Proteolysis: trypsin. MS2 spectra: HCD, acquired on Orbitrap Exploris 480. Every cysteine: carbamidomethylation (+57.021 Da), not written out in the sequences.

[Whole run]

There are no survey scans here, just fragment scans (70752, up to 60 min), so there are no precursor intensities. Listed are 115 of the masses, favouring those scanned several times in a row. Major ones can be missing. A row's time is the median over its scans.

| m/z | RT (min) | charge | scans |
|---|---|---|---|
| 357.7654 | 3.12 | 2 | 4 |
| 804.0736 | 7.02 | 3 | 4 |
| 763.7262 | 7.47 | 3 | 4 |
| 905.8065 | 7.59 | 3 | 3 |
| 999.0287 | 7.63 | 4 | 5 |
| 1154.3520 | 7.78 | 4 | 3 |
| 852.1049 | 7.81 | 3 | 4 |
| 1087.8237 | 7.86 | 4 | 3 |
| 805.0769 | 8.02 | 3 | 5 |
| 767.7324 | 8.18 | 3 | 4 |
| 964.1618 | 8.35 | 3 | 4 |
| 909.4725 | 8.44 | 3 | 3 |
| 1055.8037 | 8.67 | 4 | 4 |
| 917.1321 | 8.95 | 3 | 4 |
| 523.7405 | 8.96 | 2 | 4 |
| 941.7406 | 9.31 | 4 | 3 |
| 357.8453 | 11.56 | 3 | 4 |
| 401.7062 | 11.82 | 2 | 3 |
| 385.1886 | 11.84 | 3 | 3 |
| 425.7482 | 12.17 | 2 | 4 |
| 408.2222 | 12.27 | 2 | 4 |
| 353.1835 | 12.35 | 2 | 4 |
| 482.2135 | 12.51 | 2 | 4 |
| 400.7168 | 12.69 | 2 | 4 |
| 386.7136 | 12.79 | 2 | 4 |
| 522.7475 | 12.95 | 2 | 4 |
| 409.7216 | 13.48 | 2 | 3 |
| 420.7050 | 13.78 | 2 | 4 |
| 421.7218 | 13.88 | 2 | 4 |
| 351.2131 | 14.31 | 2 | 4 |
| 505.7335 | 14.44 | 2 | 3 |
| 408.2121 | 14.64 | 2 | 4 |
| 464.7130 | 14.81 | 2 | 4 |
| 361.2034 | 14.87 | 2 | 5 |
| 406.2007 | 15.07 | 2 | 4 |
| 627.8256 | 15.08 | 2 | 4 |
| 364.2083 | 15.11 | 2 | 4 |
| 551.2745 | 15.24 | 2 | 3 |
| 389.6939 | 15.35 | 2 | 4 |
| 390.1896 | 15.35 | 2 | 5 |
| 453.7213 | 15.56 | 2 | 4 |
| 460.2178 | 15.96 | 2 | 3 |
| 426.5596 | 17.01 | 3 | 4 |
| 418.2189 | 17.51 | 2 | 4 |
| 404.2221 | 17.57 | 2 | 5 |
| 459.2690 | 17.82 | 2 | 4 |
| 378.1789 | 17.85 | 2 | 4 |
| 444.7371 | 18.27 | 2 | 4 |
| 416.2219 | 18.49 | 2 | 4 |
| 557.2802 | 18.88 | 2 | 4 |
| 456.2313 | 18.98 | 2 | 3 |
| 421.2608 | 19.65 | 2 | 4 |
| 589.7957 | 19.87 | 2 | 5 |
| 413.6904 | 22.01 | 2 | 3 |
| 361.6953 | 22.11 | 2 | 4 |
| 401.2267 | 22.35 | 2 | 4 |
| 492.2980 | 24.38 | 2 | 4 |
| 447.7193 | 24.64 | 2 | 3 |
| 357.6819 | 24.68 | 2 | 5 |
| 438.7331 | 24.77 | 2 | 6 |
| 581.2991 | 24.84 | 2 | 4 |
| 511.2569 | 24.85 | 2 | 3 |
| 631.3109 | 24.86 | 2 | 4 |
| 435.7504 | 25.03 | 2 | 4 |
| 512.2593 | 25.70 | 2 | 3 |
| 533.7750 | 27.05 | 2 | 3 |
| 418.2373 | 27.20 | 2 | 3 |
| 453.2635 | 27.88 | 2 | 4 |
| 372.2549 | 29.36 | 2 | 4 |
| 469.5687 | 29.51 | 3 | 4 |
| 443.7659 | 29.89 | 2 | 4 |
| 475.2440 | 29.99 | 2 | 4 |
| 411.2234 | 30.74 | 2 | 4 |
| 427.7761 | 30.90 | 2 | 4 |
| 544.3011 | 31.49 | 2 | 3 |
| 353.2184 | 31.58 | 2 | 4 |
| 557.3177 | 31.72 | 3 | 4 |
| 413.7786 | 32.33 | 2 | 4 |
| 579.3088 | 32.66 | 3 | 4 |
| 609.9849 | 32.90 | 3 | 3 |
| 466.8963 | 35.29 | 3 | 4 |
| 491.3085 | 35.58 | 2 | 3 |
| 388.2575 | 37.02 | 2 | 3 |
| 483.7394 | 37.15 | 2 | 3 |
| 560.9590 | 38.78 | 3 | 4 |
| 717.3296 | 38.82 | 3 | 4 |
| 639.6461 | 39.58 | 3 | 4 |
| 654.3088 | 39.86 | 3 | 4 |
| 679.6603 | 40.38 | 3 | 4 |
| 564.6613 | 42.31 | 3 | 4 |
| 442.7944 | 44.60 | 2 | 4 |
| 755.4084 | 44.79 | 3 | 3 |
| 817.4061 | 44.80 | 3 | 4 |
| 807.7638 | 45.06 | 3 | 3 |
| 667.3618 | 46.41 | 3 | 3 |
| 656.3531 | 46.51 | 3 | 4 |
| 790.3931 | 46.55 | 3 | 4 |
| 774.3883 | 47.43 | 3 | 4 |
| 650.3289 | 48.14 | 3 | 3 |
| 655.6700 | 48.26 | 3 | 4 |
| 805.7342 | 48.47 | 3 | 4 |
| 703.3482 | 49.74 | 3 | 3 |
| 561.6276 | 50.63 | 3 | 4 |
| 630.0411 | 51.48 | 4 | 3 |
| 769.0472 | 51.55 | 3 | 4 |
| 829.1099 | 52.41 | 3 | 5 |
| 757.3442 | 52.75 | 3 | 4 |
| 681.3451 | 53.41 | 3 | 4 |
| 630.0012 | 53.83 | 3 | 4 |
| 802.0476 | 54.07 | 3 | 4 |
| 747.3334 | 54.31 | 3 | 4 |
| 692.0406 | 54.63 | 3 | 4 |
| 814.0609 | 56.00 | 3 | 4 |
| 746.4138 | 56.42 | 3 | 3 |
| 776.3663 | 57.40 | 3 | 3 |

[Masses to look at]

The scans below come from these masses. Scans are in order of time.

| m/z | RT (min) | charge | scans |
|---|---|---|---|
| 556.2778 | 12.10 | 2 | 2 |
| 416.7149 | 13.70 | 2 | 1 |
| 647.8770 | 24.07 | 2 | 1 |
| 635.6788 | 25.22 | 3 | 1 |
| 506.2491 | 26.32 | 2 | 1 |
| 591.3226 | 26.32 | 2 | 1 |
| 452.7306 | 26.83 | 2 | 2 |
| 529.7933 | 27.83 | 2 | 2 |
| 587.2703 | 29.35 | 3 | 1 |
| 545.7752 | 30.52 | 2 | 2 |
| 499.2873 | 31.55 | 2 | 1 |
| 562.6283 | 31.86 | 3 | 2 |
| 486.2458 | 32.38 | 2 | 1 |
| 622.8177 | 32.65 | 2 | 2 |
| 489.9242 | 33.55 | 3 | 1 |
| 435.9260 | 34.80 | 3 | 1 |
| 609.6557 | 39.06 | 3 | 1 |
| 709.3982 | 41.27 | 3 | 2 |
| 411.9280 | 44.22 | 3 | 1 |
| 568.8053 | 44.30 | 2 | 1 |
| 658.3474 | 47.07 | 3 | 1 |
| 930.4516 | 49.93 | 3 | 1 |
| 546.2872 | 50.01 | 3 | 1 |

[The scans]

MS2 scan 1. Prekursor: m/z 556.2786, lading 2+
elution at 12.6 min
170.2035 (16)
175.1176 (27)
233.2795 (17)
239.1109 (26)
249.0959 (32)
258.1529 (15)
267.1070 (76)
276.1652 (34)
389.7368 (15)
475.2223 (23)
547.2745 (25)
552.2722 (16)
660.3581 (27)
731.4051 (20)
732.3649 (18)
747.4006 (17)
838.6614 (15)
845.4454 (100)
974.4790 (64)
Suggested sequence: HENAALAETR
Confidence in the match: 0.99
Competing matches: none close
Peak identities: 175.1176: y1+; 239.1109: a2+; 249.0959: b2-H2O+; 258.1529: y2-H2O+; 267.1070: b2+; 276.1652: y2+; 547.2745: prec-H2O++; 660.3581: y6+; 731.4051: y7+; 845.4454: y8+; 974.4790: y9+

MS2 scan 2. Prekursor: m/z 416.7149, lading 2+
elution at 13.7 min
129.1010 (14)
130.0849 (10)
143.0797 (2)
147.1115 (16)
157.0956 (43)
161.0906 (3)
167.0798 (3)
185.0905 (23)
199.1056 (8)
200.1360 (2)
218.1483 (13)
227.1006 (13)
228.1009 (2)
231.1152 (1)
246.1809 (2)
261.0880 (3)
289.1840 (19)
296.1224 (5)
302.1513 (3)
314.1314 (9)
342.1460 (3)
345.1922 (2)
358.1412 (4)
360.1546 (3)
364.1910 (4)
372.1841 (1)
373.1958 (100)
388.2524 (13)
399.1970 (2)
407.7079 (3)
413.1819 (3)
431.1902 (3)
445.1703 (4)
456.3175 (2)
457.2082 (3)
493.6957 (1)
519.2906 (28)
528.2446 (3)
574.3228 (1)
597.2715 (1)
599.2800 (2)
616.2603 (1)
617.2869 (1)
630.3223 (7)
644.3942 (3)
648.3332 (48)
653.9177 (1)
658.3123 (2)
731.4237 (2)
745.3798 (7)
Suggested sequence: SPEMVAAK
Confidence in the match: 0.99
Competing matches: none close
Peak identities: 129.1010: y1-H2O+; 130.0849: y1-NH3+; 143.0797: int AA; 147.1115: y1+; 157.0956: a2+; 167.0798: b2-H2O+; 185.0905: b2+; 199.1056: int PE-CO; 200.1360: y2-H2O+; 218.1483: y2+; 227.1006: int PE; 231.1152: int MV; 261.0880: int EM; 289.1840: y3+; 296.1224: b3-H2O+; 302.1513: int MVA; 314.1314: b3+; 342.1460: int EMV-H2O; 358.1412: int PEM; 360.1546: int EMV; 364.1910: y7-H2O++; 373.1958: y7++; 388.2524: y4+; 407.7079: prec-H2O++; 431.1902: int EMVA; 445.1703: b4+; 457.2082: int PEMV; 519.2906: y5+; 528.2446: int PEMVA; 599.2800: int PEMVAA; 630.3223: y6-H2O+; 648.3332: y6+; 745.3798: y7+

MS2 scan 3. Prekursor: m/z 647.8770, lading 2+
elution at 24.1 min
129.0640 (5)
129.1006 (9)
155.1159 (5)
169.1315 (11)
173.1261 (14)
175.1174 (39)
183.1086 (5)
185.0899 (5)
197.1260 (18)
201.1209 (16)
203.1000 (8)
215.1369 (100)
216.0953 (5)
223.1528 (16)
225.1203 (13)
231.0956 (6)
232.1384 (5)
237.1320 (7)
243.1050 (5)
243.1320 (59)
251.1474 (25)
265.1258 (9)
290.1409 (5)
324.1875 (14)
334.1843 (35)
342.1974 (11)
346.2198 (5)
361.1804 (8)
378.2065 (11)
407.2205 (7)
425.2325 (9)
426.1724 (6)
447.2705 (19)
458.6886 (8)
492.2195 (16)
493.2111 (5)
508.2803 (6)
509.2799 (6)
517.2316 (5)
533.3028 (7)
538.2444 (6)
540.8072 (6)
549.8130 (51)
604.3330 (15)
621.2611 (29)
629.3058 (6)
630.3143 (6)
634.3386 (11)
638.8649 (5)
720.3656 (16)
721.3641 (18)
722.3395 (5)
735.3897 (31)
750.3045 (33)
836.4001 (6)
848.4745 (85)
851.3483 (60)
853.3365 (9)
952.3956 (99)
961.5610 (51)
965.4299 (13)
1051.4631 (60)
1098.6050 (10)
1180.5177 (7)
Suggested sequence: PVHILTTSATVR
Confidence in the match: 0.99
Competing matches: none close
Peak identities: 169.1315: a2+; 175.1174: y1+; 197.1260: b2+; 334.1843: b3+; 447.2705: b4+; 533.3028: y5+; 540.8072: y10-H2O++; 549.8130: y10++; 634.3386: y6+; 638.8649: prec-H2O++; 735.3897: y7+; 848.4745: y8+; 961.5610: y9+; 1098.6050: y10+

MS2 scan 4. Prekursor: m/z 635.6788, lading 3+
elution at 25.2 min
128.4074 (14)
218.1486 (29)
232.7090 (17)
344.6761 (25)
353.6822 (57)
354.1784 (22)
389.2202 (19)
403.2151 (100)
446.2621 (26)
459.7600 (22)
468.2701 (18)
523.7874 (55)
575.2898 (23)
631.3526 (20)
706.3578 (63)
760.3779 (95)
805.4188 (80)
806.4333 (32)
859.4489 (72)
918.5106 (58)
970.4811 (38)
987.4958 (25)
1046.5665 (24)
Suggested sequence: VRHPSEVLQVGQEVEAK
Confidence in the match: 0.90
Competing matches: none close
Peak identities: 218.1486: y2+; 344.6761: b6-H2O++; 353.6822: b6++; 403.2151: b7++; 446.2621: y4+; 459.7600: b8++; 523.7874: b9++; 706.3578: b6+; 760.3779: y7+; 805.4188: b7+; 859.4489: y8+; 918.5106: b8+; 970.4811: y9-NH3+; 987.4958: y9+; 1046.5665: b9+

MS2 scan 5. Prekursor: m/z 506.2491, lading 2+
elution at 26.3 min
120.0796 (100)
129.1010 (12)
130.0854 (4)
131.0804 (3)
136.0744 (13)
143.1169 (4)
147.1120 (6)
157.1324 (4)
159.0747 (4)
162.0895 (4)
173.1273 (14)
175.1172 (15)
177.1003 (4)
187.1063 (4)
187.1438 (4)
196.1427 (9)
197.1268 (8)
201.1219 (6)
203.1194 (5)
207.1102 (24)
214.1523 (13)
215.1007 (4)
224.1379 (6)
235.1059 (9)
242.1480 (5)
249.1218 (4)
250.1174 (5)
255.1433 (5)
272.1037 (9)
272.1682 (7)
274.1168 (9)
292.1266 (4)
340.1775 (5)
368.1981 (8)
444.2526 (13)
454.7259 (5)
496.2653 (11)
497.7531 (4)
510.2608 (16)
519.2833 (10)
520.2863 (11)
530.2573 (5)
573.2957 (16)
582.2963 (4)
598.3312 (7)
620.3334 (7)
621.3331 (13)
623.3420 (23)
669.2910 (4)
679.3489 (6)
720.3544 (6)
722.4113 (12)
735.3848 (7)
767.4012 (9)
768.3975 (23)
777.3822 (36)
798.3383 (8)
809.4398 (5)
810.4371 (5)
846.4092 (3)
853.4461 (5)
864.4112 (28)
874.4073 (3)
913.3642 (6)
Suggested sequence: FSGFETAPR
Confidence in the match: 0.99
Competing matches: none close
Peak identities: 120.0796: imm. F; 175.1172: y1+; 207.1102: a2+; 235.1059: b2+; 255.1433: y2-NH3+; 272.1682: y2+; 274.1168: b3-H2O+; 292.1266: b3+; 444.2526: y4+; 573.2957: y5+; 669.2910: b6+; 720.3544: y6+; 777.3822: y7+; 846.4092: y8-H2O+; 864.4112: y8+

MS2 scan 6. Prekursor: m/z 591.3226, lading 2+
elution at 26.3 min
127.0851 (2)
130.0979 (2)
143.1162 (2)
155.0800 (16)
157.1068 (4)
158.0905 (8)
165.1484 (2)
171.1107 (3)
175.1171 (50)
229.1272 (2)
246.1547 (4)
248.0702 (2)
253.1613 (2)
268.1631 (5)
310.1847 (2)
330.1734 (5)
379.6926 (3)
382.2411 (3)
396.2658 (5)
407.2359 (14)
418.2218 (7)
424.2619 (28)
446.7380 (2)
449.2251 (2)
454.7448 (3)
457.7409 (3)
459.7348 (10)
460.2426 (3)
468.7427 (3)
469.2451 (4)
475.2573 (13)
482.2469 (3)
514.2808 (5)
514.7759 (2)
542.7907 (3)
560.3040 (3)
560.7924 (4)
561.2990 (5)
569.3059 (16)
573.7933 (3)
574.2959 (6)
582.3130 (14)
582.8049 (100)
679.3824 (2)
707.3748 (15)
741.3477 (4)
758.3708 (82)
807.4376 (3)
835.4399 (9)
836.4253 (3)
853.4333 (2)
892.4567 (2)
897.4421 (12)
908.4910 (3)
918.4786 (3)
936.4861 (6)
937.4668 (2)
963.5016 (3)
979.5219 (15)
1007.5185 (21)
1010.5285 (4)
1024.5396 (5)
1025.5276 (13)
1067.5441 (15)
Suggested sequence: PGIRPGEQTAR
Confidence in the match: 0.99
Competing matches: none close
Peak identities: 127.0851: a2+; 143.1162: int GI-CO; 155.0800: b2+; 157.1068: y1-H2O+; 158.0905: y1-NH3+; 171.1107: int GI; 175.1171: y1+; 229.1272: y2-NH3+; 246.1547: y2+; 268.1631: b3+; 330.1734: y3-NH3+; 379.6926: y7++; 396.2658: a4+; 407.2359: b4-NH3+; 418.2218: b8++; 424.2619: b4+; 449.2251: y8-NH3++; 457.7409: y8++; 459.7348: b9-H2O++; 468.7427: b9++; 475.2573: y4+; 514.2808: y9++; 542.7907: y10++; 582.3130: prec-H2O++; 582.8049: prec-NH3++; 679.3824: a7+; 707.3748: b7+; 741.3477: y7-NH3+; 758.3708: y7+; 807.4376: a8+; 835.4399: b8+; 897.4421: y8-NH3+; 908.4910: a9+; 918.4786: b9-H2O+; 936.4861: b9+; 979.5219: a10+; 1007.5185: b10+; 1010.5285: y9-NH3+; 1067.5441: y10-NH3+

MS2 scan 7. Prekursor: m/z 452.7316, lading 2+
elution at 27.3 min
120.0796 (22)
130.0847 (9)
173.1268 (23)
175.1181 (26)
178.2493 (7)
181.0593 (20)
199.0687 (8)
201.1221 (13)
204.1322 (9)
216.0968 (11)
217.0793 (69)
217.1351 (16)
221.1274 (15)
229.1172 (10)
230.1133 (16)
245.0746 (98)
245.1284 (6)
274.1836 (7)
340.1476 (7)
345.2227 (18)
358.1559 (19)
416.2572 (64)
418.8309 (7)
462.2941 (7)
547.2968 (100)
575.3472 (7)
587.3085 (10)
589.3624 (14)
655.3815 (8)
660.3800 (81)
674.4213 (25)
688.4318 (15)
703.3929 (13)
Suggested sequence: DELMAAVR
Confidence in the match: 0.99
Competing matches: none close
Peak identities: 175.1181: y1+; 217.0793: a2+; 217.1351: int LM-CO; 245.0746: b2+; 245.1284: int LM; 274.1836: y2+; 340.1476: b3-H2O+; 345.2227: y3+; 358.1559: b3+; 416.2572: y4+; 547.2968: y5+; 660.3800: y6+

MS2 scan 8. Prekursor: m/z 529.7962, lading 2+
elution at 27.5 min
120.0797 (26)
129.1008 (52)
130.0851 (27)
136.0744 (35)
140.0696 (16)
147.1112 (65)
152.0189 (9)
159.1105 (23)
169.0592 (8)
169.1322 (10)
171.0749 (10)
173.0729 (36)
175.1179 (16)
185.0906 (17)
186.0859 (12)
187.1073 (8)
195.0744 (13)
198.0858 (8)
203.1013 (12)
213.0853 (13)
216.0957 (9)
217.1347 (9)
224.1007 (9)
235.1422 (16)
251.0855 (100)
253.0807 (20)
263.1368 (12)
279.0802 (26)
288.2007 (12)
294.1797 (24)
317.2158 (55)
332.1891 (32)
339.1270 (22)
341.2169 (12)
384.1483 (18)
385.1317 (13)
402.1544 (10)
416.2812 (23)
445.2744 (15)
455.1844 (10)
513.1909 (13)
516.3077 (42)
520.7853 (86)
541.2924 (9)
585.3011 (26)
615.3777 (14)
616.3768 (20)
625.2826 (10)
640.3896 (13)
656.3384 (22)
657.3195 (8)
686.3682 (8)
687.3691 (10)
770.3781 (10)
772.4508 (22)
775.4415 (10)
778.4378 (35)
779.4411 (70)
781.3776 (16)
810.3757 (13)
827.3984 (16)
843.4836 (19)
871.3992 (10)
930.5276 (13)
Suggested sequence: QSADQLLGVK
Confidence in the match: 0.99
Competing matches: none close
Peak identities: 129.1008: y1-H2O+; 130.0851: y1-NH3+; 147.1112: y1+; 198.0858: b2-H2O+; 216.0957: b2+; 384.1483: b4-H2O+; 385.1317: b4-NH3+; 402.1544: b4+; 416.2812: y4+; 513.1909: b5-NH3+; 520.7853: prec-H2O++; 625.2826: b6-H2O+; 640.3896: y6-NH3+; 772.4508: y7+; 843.4836: y8+; 930.5276: y9+

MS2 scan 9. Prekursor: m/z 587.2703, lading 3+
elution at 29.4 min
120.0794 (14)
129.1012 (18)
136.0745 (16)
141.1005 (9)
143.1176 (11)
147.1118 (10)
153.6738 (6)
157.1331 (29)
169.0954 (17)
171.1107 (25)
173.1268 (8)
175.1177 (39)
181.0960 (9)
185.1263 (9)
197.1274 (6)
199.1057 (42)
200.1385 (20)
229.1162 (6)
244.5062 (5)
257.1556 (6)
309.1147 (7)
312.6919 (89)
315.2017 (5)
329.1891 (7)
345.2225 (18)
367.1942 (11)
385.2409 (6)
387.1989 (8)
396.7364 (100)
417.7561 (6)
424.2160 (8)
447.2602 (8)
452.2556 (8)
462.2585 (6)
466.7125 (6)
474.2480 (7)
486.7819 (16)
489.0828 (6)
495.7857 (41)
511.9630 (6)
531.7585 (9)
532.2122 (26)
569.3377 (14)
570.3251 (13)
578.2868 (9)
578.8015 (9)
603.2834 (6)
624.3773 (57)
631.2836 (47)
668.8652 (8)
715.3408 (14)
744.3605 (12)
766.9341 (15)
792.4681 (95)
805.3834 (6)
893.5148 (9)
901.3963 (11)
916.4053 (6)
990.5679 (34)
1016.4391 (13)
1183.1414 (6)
Suggested sequence: RMDEVIDGEYQNYK
Confidence in the match: 0.90
Competing matches: none close
Peak identities: 129.1012: y1-H2O+; 136.0745: imm. Y; 147.1118: y1+; 424.2160: y3+; 532.2122: b4+; 603.2834: a5+; 631.2836: b5+; 715.3408: y5+; 744.3605: b6+; 901.3963: y7+; 916.4053: b8+; 1016.4391: y8+

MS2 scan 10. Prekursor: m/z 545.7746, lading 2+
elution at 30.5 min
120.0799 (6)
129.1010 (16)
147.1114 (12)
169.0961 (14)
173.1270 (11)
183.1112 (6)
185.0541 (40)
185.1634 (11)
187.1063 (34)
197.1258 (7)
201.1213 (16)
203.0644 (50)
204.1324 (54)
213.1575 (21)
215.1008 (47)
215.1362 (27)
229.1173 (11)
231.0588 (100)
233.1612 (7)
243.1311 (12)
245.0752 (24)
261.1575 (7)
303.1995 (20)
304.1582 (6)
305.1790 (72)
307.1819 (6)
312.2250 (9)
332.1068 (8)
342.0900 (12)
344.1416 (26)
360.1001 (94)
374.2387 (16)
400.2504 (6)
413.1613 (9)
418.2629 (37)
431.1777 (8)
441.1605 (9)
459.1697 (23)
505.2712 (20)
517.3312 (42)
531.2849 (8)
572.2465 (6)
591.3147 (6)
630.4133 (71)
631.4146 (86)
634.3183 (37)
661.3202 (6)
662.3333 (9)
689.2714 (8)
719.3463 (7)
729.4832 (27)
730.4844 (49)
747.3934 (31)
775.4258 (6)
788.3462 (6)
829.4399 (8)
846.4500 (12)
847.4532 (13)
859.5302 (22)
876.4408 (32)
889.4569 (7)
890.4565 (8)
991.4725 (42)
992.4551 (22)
Suggested sequence: VDELEMAVGK
Confidence in the match: 0.99
Competing matches: none close
Peak identities: 129.1010: y1-H2O+; 147.1114: y1+; 187.1063: a2+; 204.1324: y2+; 215.1008: b2+; 303.1995: y3+; 344.1416: b3+; 374.2387: y4+; 505.2712: y5+; 634.3183: y6+; 747.3934: y7+; 788.3462: b7+; 876.4408: y8+; 991.4725: y9+

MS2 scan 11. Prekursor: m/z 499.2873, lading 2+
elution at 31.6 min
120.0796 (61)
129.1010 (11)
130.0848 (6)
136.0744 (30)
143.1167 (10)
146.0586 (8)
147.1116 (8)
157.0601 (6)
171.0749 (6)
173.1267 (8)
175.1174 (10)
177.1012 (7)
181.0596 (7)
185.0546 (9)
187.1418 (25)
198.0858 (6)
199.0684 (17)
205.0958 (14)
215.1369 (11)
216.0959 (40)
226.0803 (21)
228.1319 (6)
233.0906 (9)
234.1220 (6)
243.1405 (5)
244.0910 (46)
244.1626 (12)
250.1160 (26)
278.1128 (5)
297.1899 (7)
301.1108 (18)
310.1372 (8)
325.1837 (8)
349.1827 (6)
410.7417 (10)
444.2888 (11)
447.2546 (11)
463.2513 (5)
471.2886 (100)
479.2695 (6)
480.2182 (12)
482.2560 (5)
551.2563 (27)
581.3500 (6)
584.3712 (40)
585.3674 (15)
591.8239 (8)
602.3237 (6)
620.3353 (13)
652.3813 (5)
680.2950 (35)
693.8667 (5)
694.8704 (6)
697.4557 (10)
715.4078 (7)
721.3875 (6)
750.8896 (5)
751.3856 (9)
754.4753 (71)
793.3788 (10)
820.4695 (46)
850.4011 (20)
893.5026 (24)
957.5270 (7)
Suggested sequence: NEGILPGGLK
Confidence in the match: 0.99
Competing matches: none close
Peak identities: 129.1010: y1-H2O+; 130.0848: y1-NH3+; 147.1116: y1+; 216.0959: a2+; 226.0803: b2-H2O+; 228.1319: int GGL; 244.0910: b2+; 301.1108: b3+; 325.1837: int LPGG; 471.2886: y5+; 584.3712: y6+; 697.4557: y7+; 754.4753: y8+

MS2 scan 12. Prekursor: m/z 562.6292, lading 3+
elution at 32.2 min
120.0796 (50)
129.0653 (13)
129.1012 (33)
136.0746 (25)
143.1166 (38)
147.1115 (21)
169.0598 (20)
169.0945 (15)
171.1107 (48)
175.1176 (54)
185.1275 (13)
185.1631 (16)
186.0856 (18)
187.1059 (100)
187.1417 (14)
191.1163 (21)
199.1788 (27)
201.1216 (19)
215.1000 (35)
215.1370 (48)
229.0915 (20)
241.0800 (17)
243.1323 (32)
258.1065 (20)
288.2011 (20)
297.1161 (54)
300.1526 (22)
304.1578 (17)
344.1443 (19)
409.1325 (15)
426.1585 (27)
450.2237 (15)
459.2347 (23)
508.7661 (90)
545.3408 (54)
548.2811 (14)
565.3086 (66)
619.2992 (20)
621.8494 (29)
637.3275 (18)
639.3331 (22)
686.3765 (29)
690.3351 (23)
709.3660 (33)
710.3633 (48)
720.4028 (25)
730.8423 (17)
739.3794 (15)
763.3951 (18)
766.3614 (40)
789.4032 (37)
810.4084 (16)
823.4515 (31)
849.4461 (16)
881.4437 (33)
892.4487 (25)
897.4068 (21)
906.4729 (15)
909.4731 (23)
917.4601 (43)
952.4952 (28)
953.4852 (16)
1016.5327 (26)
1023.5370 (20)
Suggested sequence: EGQELIVQVEKEER
Confidence in the match: 0.99
Competing matches: none close
Peak identities: 169.0598: b2-H2O+; 175.1176: y1+; 297.1161: b3-H2O+; 304.1578: y2+; 426.1585: b4-H2O+; 450.2237: y7-H2O++; 459.2347: y7++; 508.7661: y8++; 565.3086: y9++; 621.8494: y10++; 686.3765: y11++; 690.3351: y5+; 789.4032: y6+; 917.4601: y7+; 1016.5327: y8+

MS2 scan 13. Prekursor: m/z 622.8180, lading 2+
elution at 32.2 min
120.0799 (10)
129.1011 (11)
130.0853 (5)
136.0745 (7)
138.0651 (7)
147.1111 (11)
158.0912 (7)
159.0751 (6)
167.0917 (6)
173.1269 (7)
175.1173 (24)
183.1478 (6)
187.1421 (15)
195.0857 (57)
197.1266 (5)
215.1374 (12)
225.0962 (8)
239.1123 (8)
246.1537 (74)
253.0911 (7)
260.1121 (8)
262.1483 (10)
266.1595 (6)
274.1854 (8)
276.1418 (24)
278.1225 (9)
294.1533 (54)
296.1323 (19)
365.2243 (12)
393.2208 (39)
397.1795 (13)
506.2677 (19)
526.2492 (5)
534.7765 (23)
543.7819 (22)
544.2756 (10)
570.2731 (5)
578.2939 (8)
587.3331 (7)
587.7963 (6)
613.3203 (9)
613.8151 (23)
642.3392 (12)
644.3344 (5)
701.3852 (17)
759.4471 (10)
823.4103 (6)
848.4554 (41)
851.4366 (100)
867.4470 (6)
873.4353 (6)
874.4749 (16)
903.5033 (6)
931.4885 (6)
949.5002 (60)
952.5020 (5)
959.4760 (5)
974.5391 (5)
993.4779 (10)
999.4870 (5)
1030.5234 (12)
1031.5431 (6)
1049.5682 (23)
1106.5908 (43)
Suggested sequence: ASHTFNLLDAR
Confidence in the match: 0.90
Competing matches: none close
Peak identities: 120.0799: imm. F; 158.0912: y1-NH3+; 159.0751: b2+; 175.1173: y1+; 246.1537: y2+; 278.1225: b3-H2O+; 296.1323: b3+; 397.1795: b4+; 534.7765: y9-H2O++; 543.7819: y9++; 578.2939: y10-H2O++; 613.8151: prec-H2O++; 701.3852: y6+; 848.4554: y7+; 931.4885: y8-H2O+; 949.5002: y8+; 999.4870: b9+

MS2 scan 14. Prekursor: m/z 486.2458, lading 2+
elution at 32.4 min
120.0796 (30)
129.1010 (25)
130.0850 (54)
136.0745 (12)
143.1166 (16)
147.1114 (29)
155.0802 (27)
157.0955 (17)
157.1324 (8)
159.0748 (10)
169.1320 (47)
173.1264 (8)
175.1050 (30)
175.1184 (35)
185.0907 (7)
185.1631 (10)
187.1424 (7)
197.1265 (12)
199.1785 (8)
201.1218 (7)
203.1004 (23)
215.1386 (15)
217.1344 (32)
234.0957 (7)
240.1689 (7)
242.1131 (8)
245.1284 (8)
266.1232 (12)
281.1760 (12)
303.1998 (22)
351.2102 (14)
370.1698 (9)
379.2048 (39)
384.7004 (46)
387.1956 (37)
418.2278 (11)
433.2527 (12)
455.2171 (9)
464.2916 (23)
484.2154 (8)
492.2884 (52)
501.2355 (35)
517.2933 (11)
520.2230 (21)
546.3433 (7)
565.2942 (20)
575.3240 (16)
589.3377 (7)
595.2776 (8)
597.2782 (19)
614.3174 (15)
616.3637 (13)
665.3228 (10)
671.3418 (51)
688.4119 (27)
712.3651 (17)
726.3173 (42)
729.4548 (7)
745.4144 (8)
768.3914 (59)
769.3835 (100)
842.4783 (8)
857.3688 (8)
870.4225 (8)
Suggested sequence: TTGFFDGVK
Confidence in the match: 0.99
Competing matches: none close
Peak identities: 120.0796: imm. F; 129.1010: y1-H2O+; 130.0850: y1-NH3+; 147.1114: y1+; 175.1050: a2+; 185.0907: b2-H2O+; 203.1004: b2+; 242.1131: b3-H2O+; 303.1998: y3+; 418.2278: y4+; 565.2942: y5+; 712.3651: y6+; 726.3173: b7+; 769.3835: y7+; 870.4225: y8+
Another precursor seems to contribute: IGAHIPVPGINPDR (3+, m/z 485.94): 175.1184: y1+; 379.2048: b4+; 387.1956: y3+; 492.2884: b5+; 501.2355: y4+; 589.3377: b6+; 614.3174: y5+; 671.3418: y6+; 688.4119: b7+; 768.3914: y7+; 842.4783: b9+

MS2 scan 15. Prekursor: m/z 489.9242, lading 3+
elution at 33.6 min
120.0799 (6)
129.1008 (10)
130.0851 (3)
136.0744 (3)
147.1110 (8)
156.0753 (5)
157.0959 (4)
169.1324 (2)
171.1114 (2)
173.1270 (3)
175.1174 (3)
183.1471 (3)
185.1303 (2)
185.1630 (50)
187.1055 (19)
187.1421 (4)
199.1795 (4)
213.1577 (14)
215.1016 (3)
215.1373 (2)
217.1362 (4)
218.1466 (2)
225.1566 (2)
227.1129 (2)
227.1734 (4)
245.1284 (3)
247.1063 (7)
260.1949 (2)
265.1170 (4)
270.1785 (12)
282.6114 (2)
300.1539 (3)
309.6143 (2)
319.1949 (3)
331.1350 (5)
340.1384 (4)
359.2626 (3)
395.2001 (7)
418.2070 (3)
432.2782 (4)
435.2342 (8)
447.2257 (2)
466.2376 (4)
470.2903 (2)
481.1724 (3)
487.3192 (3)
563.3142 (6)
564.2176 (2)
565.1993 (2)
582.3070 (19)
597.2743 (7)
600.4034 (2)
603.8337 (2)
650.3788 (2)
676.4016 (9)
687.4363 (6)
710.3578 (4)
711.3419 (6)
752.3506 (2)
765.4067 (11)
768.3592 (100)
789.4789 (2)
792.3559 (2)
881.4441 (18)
Suggested sequence: GGHDNTPIIMLTAK
Confidence in the match: 0.90
Competing matches: none close
Peak identities: 129.1008: y1-H2O+; 130.0851: y1-NH3+; 147.1110: y1+; 218.1466: y2+; 282.6114: b6-H2O++; 319.1949: y3+; 331.1350: b7-H2O++; 340.1384: b7++; 432.2782: y4+; 481.1724: b5+; 563.3142: y5+; 565.1993: b6-NH3+; 676.4016: y6+; 789.4789: y7+; 792.3559: b8+

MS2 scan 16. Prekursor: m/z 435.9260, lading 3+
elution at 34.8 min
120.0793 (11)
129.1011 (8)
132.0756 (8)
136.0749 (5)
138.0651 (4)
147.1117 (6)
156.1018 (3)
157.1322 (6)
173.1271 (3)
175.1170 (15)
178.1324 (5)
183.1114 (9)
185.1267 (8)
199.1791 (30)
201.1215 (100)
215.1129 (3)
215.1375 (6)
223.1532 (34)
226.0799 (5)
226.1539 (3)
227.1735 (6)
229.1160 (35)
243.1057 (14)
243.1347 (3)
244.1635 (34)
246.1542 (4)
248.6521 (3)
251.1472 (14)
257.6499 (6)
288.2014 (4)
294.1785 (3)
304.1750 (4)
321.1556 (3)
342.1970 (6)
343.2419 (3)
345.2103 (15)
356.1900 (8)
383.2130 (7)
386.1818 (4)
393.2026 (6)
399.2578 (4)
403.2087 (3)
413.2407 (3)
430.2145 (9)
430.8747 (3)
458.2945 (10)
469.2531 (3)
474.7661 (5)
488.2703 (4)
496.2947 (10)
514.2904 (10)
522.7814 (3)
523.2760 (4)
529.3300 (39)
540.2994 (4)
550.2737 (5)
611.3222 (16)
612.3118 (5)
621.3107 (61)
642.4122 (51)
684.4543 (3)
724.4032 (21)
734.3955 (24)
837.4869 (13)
Suggested sequence: IINQLIDLHAR
Confidence in the match: 0.99
Competing matches: none close
Peak identities: 175.1170: y1+; 199.1791: a2+; 227.1735: b2+; 246.1542: y2+; 248.6521: y4++; 383.2130: y3+; 474.7661: y8-NH3++; 496.2947: y4+; 540.2994: y9++; 611.3222: y5+; 724.4032: y6+; 837.4869: y7+
Another precursor seems to contribute: DLLAITPK (2+, m/z 435.77): 147.1117: y1+; 229.1160: b2+; 244.1635: y2+; 342.1970: b3+; 345.2103: y3+; 458.2945: y4+; 529.3300: y5+; 642.4122: y6+

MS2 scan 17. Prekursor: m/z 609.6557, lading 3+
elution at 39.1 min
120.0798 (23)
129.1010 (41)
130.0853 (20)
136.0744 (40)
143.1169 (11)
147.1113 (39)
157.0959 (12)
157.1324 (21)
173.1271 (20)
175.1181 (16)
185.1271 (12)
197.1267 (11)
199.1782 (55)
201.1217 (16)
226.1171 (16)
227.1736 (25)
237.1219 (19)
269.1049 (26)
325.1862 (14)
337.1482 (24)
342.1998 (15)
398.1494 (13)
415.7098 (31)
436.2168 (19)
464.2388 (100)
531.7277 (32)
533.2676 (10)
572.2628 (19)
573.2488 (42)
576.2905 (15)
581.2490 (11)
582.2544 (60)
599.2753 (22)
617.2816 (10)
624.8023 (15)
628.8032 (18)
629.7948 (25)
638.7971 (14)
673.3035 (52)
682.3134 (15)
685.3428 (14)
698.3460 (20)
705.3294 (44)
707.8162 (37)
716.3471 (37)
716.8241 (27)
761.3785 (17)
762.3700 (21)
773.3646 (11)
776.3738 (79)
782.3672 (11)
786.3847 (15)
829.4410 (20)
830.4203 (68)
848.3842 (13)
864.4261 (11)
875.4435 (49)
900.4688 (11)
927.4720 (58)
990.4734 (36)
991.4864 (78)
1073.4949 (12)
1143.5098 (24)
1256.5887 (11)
Suggested sequence: VGVTTLIASHDQDLMAR
Confidence in the match: 0.90
Competing matches: none close
Peak identities: 129.1010: a2+; 157.0959: b2+; 175.1181: y1+; 572.2628: y10++; 628.8032: y11++; 685.3428: y12++; 716.3471: y6-NH3+; 786.3847: y14++; 848.3842: y7+; 864.4261: y16++; 1143.5098: y10+; 1256.5887: y11+

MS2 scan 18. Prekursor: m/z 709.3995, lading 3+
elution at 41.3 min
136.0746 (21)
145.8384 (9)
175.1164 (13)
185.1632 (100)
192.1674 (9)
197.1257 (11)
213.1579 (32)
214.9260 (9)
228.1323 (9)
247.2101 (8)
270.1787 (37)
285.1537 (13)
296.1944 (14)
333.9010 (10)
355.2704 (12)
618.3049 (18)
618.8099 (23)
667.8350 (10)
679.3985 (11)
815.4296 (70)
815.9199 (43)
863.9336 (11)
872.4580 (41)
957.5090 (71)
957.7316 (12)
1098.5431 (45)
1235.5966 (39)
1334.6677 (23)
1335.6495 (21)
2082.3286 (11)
Suggested sequence: LVGLNPVVVHGGGPQIDDALR
Confidence in the match: 0.90
Competing matches: none close
Peak identities: 175.1164: y1+; 185.1632: a2+; 197.1257: int PV; 213.1579: b2+; 228.1323: int LN; 270.1787: b3+; 285.1537: int GLN; 296.1944: int PVV; 618.3049: y12++; 618.8099: y12++ isotope; 667.8350: y13++; 815.4296: y16++; 863.9336: y17-NH3++; 872.4580: y17++; 957.5090: y19++; 1098.5431: y11+; 1235.5966: y12+; 1334.6677: y13+

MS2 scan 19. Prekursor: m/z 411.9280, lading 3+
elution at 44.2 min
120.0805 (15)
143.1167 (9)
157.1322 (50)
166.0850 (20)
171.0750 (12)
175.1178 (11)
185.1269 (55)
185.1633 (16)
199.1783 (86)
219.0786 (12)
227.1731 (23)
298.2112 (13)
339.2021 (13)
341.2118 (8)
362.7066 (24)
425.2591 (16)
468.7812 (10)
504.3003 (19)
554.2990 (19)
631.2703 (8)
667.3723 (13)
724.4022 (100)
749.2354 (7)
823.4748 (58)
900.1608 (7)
Suggested sequence: LLALVGLEHLR
Confidence in the match: 0.99
Competing matches: none close
Peak identities: 157.1322: int LA-CO; 175.1178: y1+; 185.1269: int LA; 199.1783: a2+; 227.1731: b2+; 298.2112: b3+; 362.7066: y6++; 425.2591: y3+; 468.7812: y8++; 504.3003: y9++; 554.2990: y4+; 724.4022: y6+; 823.4748: y7+

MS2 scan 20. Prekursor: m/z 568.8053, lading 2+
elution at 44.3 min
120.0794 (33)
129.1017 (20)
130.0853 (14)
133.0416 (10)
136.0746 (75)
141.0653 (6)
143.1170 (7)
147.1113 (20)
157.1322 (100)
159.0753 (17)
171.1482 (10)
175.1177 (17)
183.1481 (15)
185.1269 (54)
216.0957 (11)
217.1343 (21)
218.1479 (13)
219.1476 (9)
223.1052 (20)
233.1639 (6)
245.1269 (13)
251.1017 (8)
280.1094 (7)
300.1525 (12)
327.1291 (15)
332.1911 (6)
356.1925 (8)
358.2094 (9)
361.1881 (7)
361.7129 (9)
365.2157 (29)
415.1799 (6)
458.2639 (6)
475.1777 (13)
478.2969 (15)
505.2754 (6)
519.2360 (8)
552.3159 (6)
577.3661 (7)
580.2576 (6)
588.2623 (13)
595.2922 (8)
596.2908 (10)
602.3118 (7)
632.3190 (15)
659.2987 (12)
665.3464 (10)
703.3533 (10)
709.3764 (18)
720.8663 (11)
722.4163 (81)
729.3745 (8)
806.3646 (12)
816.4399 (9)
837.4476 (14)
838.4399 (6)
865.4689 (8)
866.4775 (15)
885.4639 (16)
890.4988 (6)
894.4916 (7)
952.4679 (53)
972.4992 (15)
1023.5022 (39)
Suggested sequence: LADDPFLFAK
Confidence in the match: 0.99
Competing matches: none close
Peak identities: 120.0794: imm. F; 129.1017: y1-H2O+; 130.0853: y1-NH3+; 147.1113: y1+; 157.1322: a2+; 185.1269: b2+; 218.1479: y2+; 245.1269: int PF; 300.1525: b3+; 332.1911: int LFA; 358.2094: int PFL; 361.7129: y6++; 365.2157: y3+; 415.1799: b4+; 475.1777: int DDPF; 478.2969: y4+; 505.2754: int PFLF; 659.2987: b6+; 722.4163: y6+; 837.4476: y7+; 952.4679: y8+; 1023.5022: y9+

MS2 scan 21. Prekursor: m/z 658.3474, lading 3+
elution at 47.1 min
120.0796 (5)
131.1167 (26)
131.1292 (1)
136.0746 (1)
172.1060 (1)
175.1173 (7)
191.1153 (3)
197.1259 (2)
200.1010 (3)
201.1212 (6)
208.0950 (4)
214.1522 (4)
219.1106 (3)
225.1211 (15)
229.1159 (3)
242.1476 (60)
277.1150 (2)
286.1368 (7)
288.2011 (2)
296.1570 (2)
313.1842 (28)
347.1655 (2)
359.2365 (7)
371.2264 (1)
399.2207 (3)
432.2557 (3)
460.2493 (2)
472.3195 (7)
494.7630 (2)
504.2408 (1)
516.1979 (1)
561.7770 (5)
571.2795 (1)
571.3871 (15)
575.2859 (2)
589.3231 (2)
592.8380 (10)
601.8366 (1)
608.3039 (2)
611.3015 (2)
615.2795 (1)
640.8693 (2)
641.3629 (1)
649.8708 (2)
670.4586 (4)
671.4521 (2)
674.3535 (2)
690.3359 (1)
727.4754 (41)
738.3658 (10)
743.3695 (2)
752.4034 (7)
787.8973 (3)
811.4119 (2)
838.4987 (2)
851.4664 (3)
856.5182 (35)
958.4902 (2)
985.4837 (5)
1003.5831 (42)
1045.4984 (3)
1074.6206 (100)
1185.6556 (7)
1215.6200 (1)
Suggested sequence: DLGLVPYGISFHVGSQQR
Confidence in the match: 0.90
Competing matches: none close
Peak identities: 120.0796: imm. F; 136.0746: imm. Y; 175.1173: y1+; 201.1212: a2+; 229.1159: b2+; 286.1368: b3+; 371.2264: a4+; 399.2207: b4+; 571.2795: y10-NH3++; 575.2859: y5+; 608.3039: y11++; 674.3535: y6+; 738.3658: y13++; 787.8973: y14++; 811.4119: y7+; 958.4902: y8+; 1045.4984: y9+; 1215.6200: y11+
Another precursor seems to contribute: LQAFEGVVIAIR (2+, m/z 658.39): 242.1476: b2+; 288.2011: y2+; 313.1842: b3+; 359.2365: y3+; 460.2493: b4+; 472.3195: y4+; 571.3871: y5+; 670.4586: y6+; 727.4754: y7+; 856.5182: y8+; 1003.5831: y9+; 1074.6206: y10+

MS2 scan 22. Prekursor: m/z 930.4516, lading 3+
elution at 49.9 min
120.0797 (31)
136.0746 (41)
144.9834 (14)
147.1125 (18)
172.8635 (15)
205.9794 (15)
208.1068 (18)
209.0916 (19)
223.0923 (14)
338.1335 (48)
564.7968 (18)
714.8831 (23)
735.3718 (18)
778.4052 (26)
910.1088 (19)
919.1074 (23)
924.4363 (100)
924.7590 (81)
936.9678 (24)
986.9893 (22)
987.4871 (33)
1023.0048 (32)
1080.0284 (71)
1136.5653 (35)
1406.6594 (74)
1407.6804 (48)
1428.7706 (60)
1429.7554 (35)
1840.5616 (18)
Suggested sequence: no peptide assigned

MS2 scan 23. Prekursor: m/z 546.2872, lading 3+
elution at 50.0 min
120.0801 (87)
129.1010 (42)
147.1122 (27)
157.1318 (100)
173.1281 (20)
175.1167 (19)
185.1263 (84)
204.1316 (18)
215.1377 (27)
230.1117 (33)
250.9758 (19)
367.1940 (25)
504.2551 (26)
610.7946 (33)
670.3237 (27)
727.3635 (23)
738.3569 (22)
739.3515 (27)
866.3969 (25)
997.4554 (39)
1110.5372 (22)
Suggested sequence: LALTQLMQSFHYGK
Confidence in the match: 0.99
Competing matches: none close
Peak identities: 120.0801: imm. F; 129.1010: y1-H2O+; 147.1122: y1+; 157.1318: a2+; 185.1263: b2+; 204.1316: y2+; 215.1377: int LT; 230.1117: int TQ; 367.1940: y3+; 504.2551: y4+; 610.7946: y10-H2O++; 670.3237: y11++; 738.3569: y6+; 997.4554: y8+; 1110.5372: y9+

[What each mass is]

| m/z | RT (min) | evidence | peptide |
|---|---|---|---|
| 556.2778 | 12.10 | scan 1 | HENAALAETR |
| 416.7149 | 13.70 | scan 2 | SPEMVAAK |
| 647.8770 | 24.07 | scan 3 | PVHILTTSATVR |
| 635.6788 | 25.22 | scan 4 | VRHPSEVLQVGQEVEAK |
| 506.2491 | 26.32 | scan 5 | FSGFETAPR |
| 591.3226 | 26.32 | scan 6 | PGIRPGEQTAR |
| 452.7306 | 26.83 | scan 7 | DELMAAVR |
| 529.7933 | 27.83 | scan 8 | QSADQLLGVK |
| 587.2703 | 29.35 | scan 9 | RMDEVIDGEYQNYK |
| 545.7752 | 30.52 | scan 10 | VDELEMAVGK |
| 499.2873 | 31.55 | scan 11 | NEGILPGGLK |
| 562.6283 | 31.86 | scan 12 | EGQELIVQVEKEER |
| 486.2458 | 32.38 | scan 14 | TTGFFDGVK |
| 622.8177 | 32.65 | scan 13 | ASHTFNLLDAR |
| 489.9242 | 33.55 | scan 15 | GGHDNTPIIMLTAK |
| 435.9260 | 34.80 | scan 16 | IINQLIDLHAR |
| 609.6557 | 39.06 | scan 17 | VGVTTLIASHDQDLMAR |
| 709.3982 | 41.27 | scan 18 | LVGLNPVVVHGGGPQIDDALR |
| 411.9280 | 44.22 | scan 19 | LLALVGLEHLR |
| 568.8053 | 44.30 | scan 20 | LADDPFLFAK |
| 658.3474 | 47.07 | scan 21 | DLGLVPYGISFHVGSQQR |
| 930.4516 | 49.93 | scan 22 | not assigned |
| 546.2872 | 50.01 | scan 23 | LALTQLMQSFHYGK |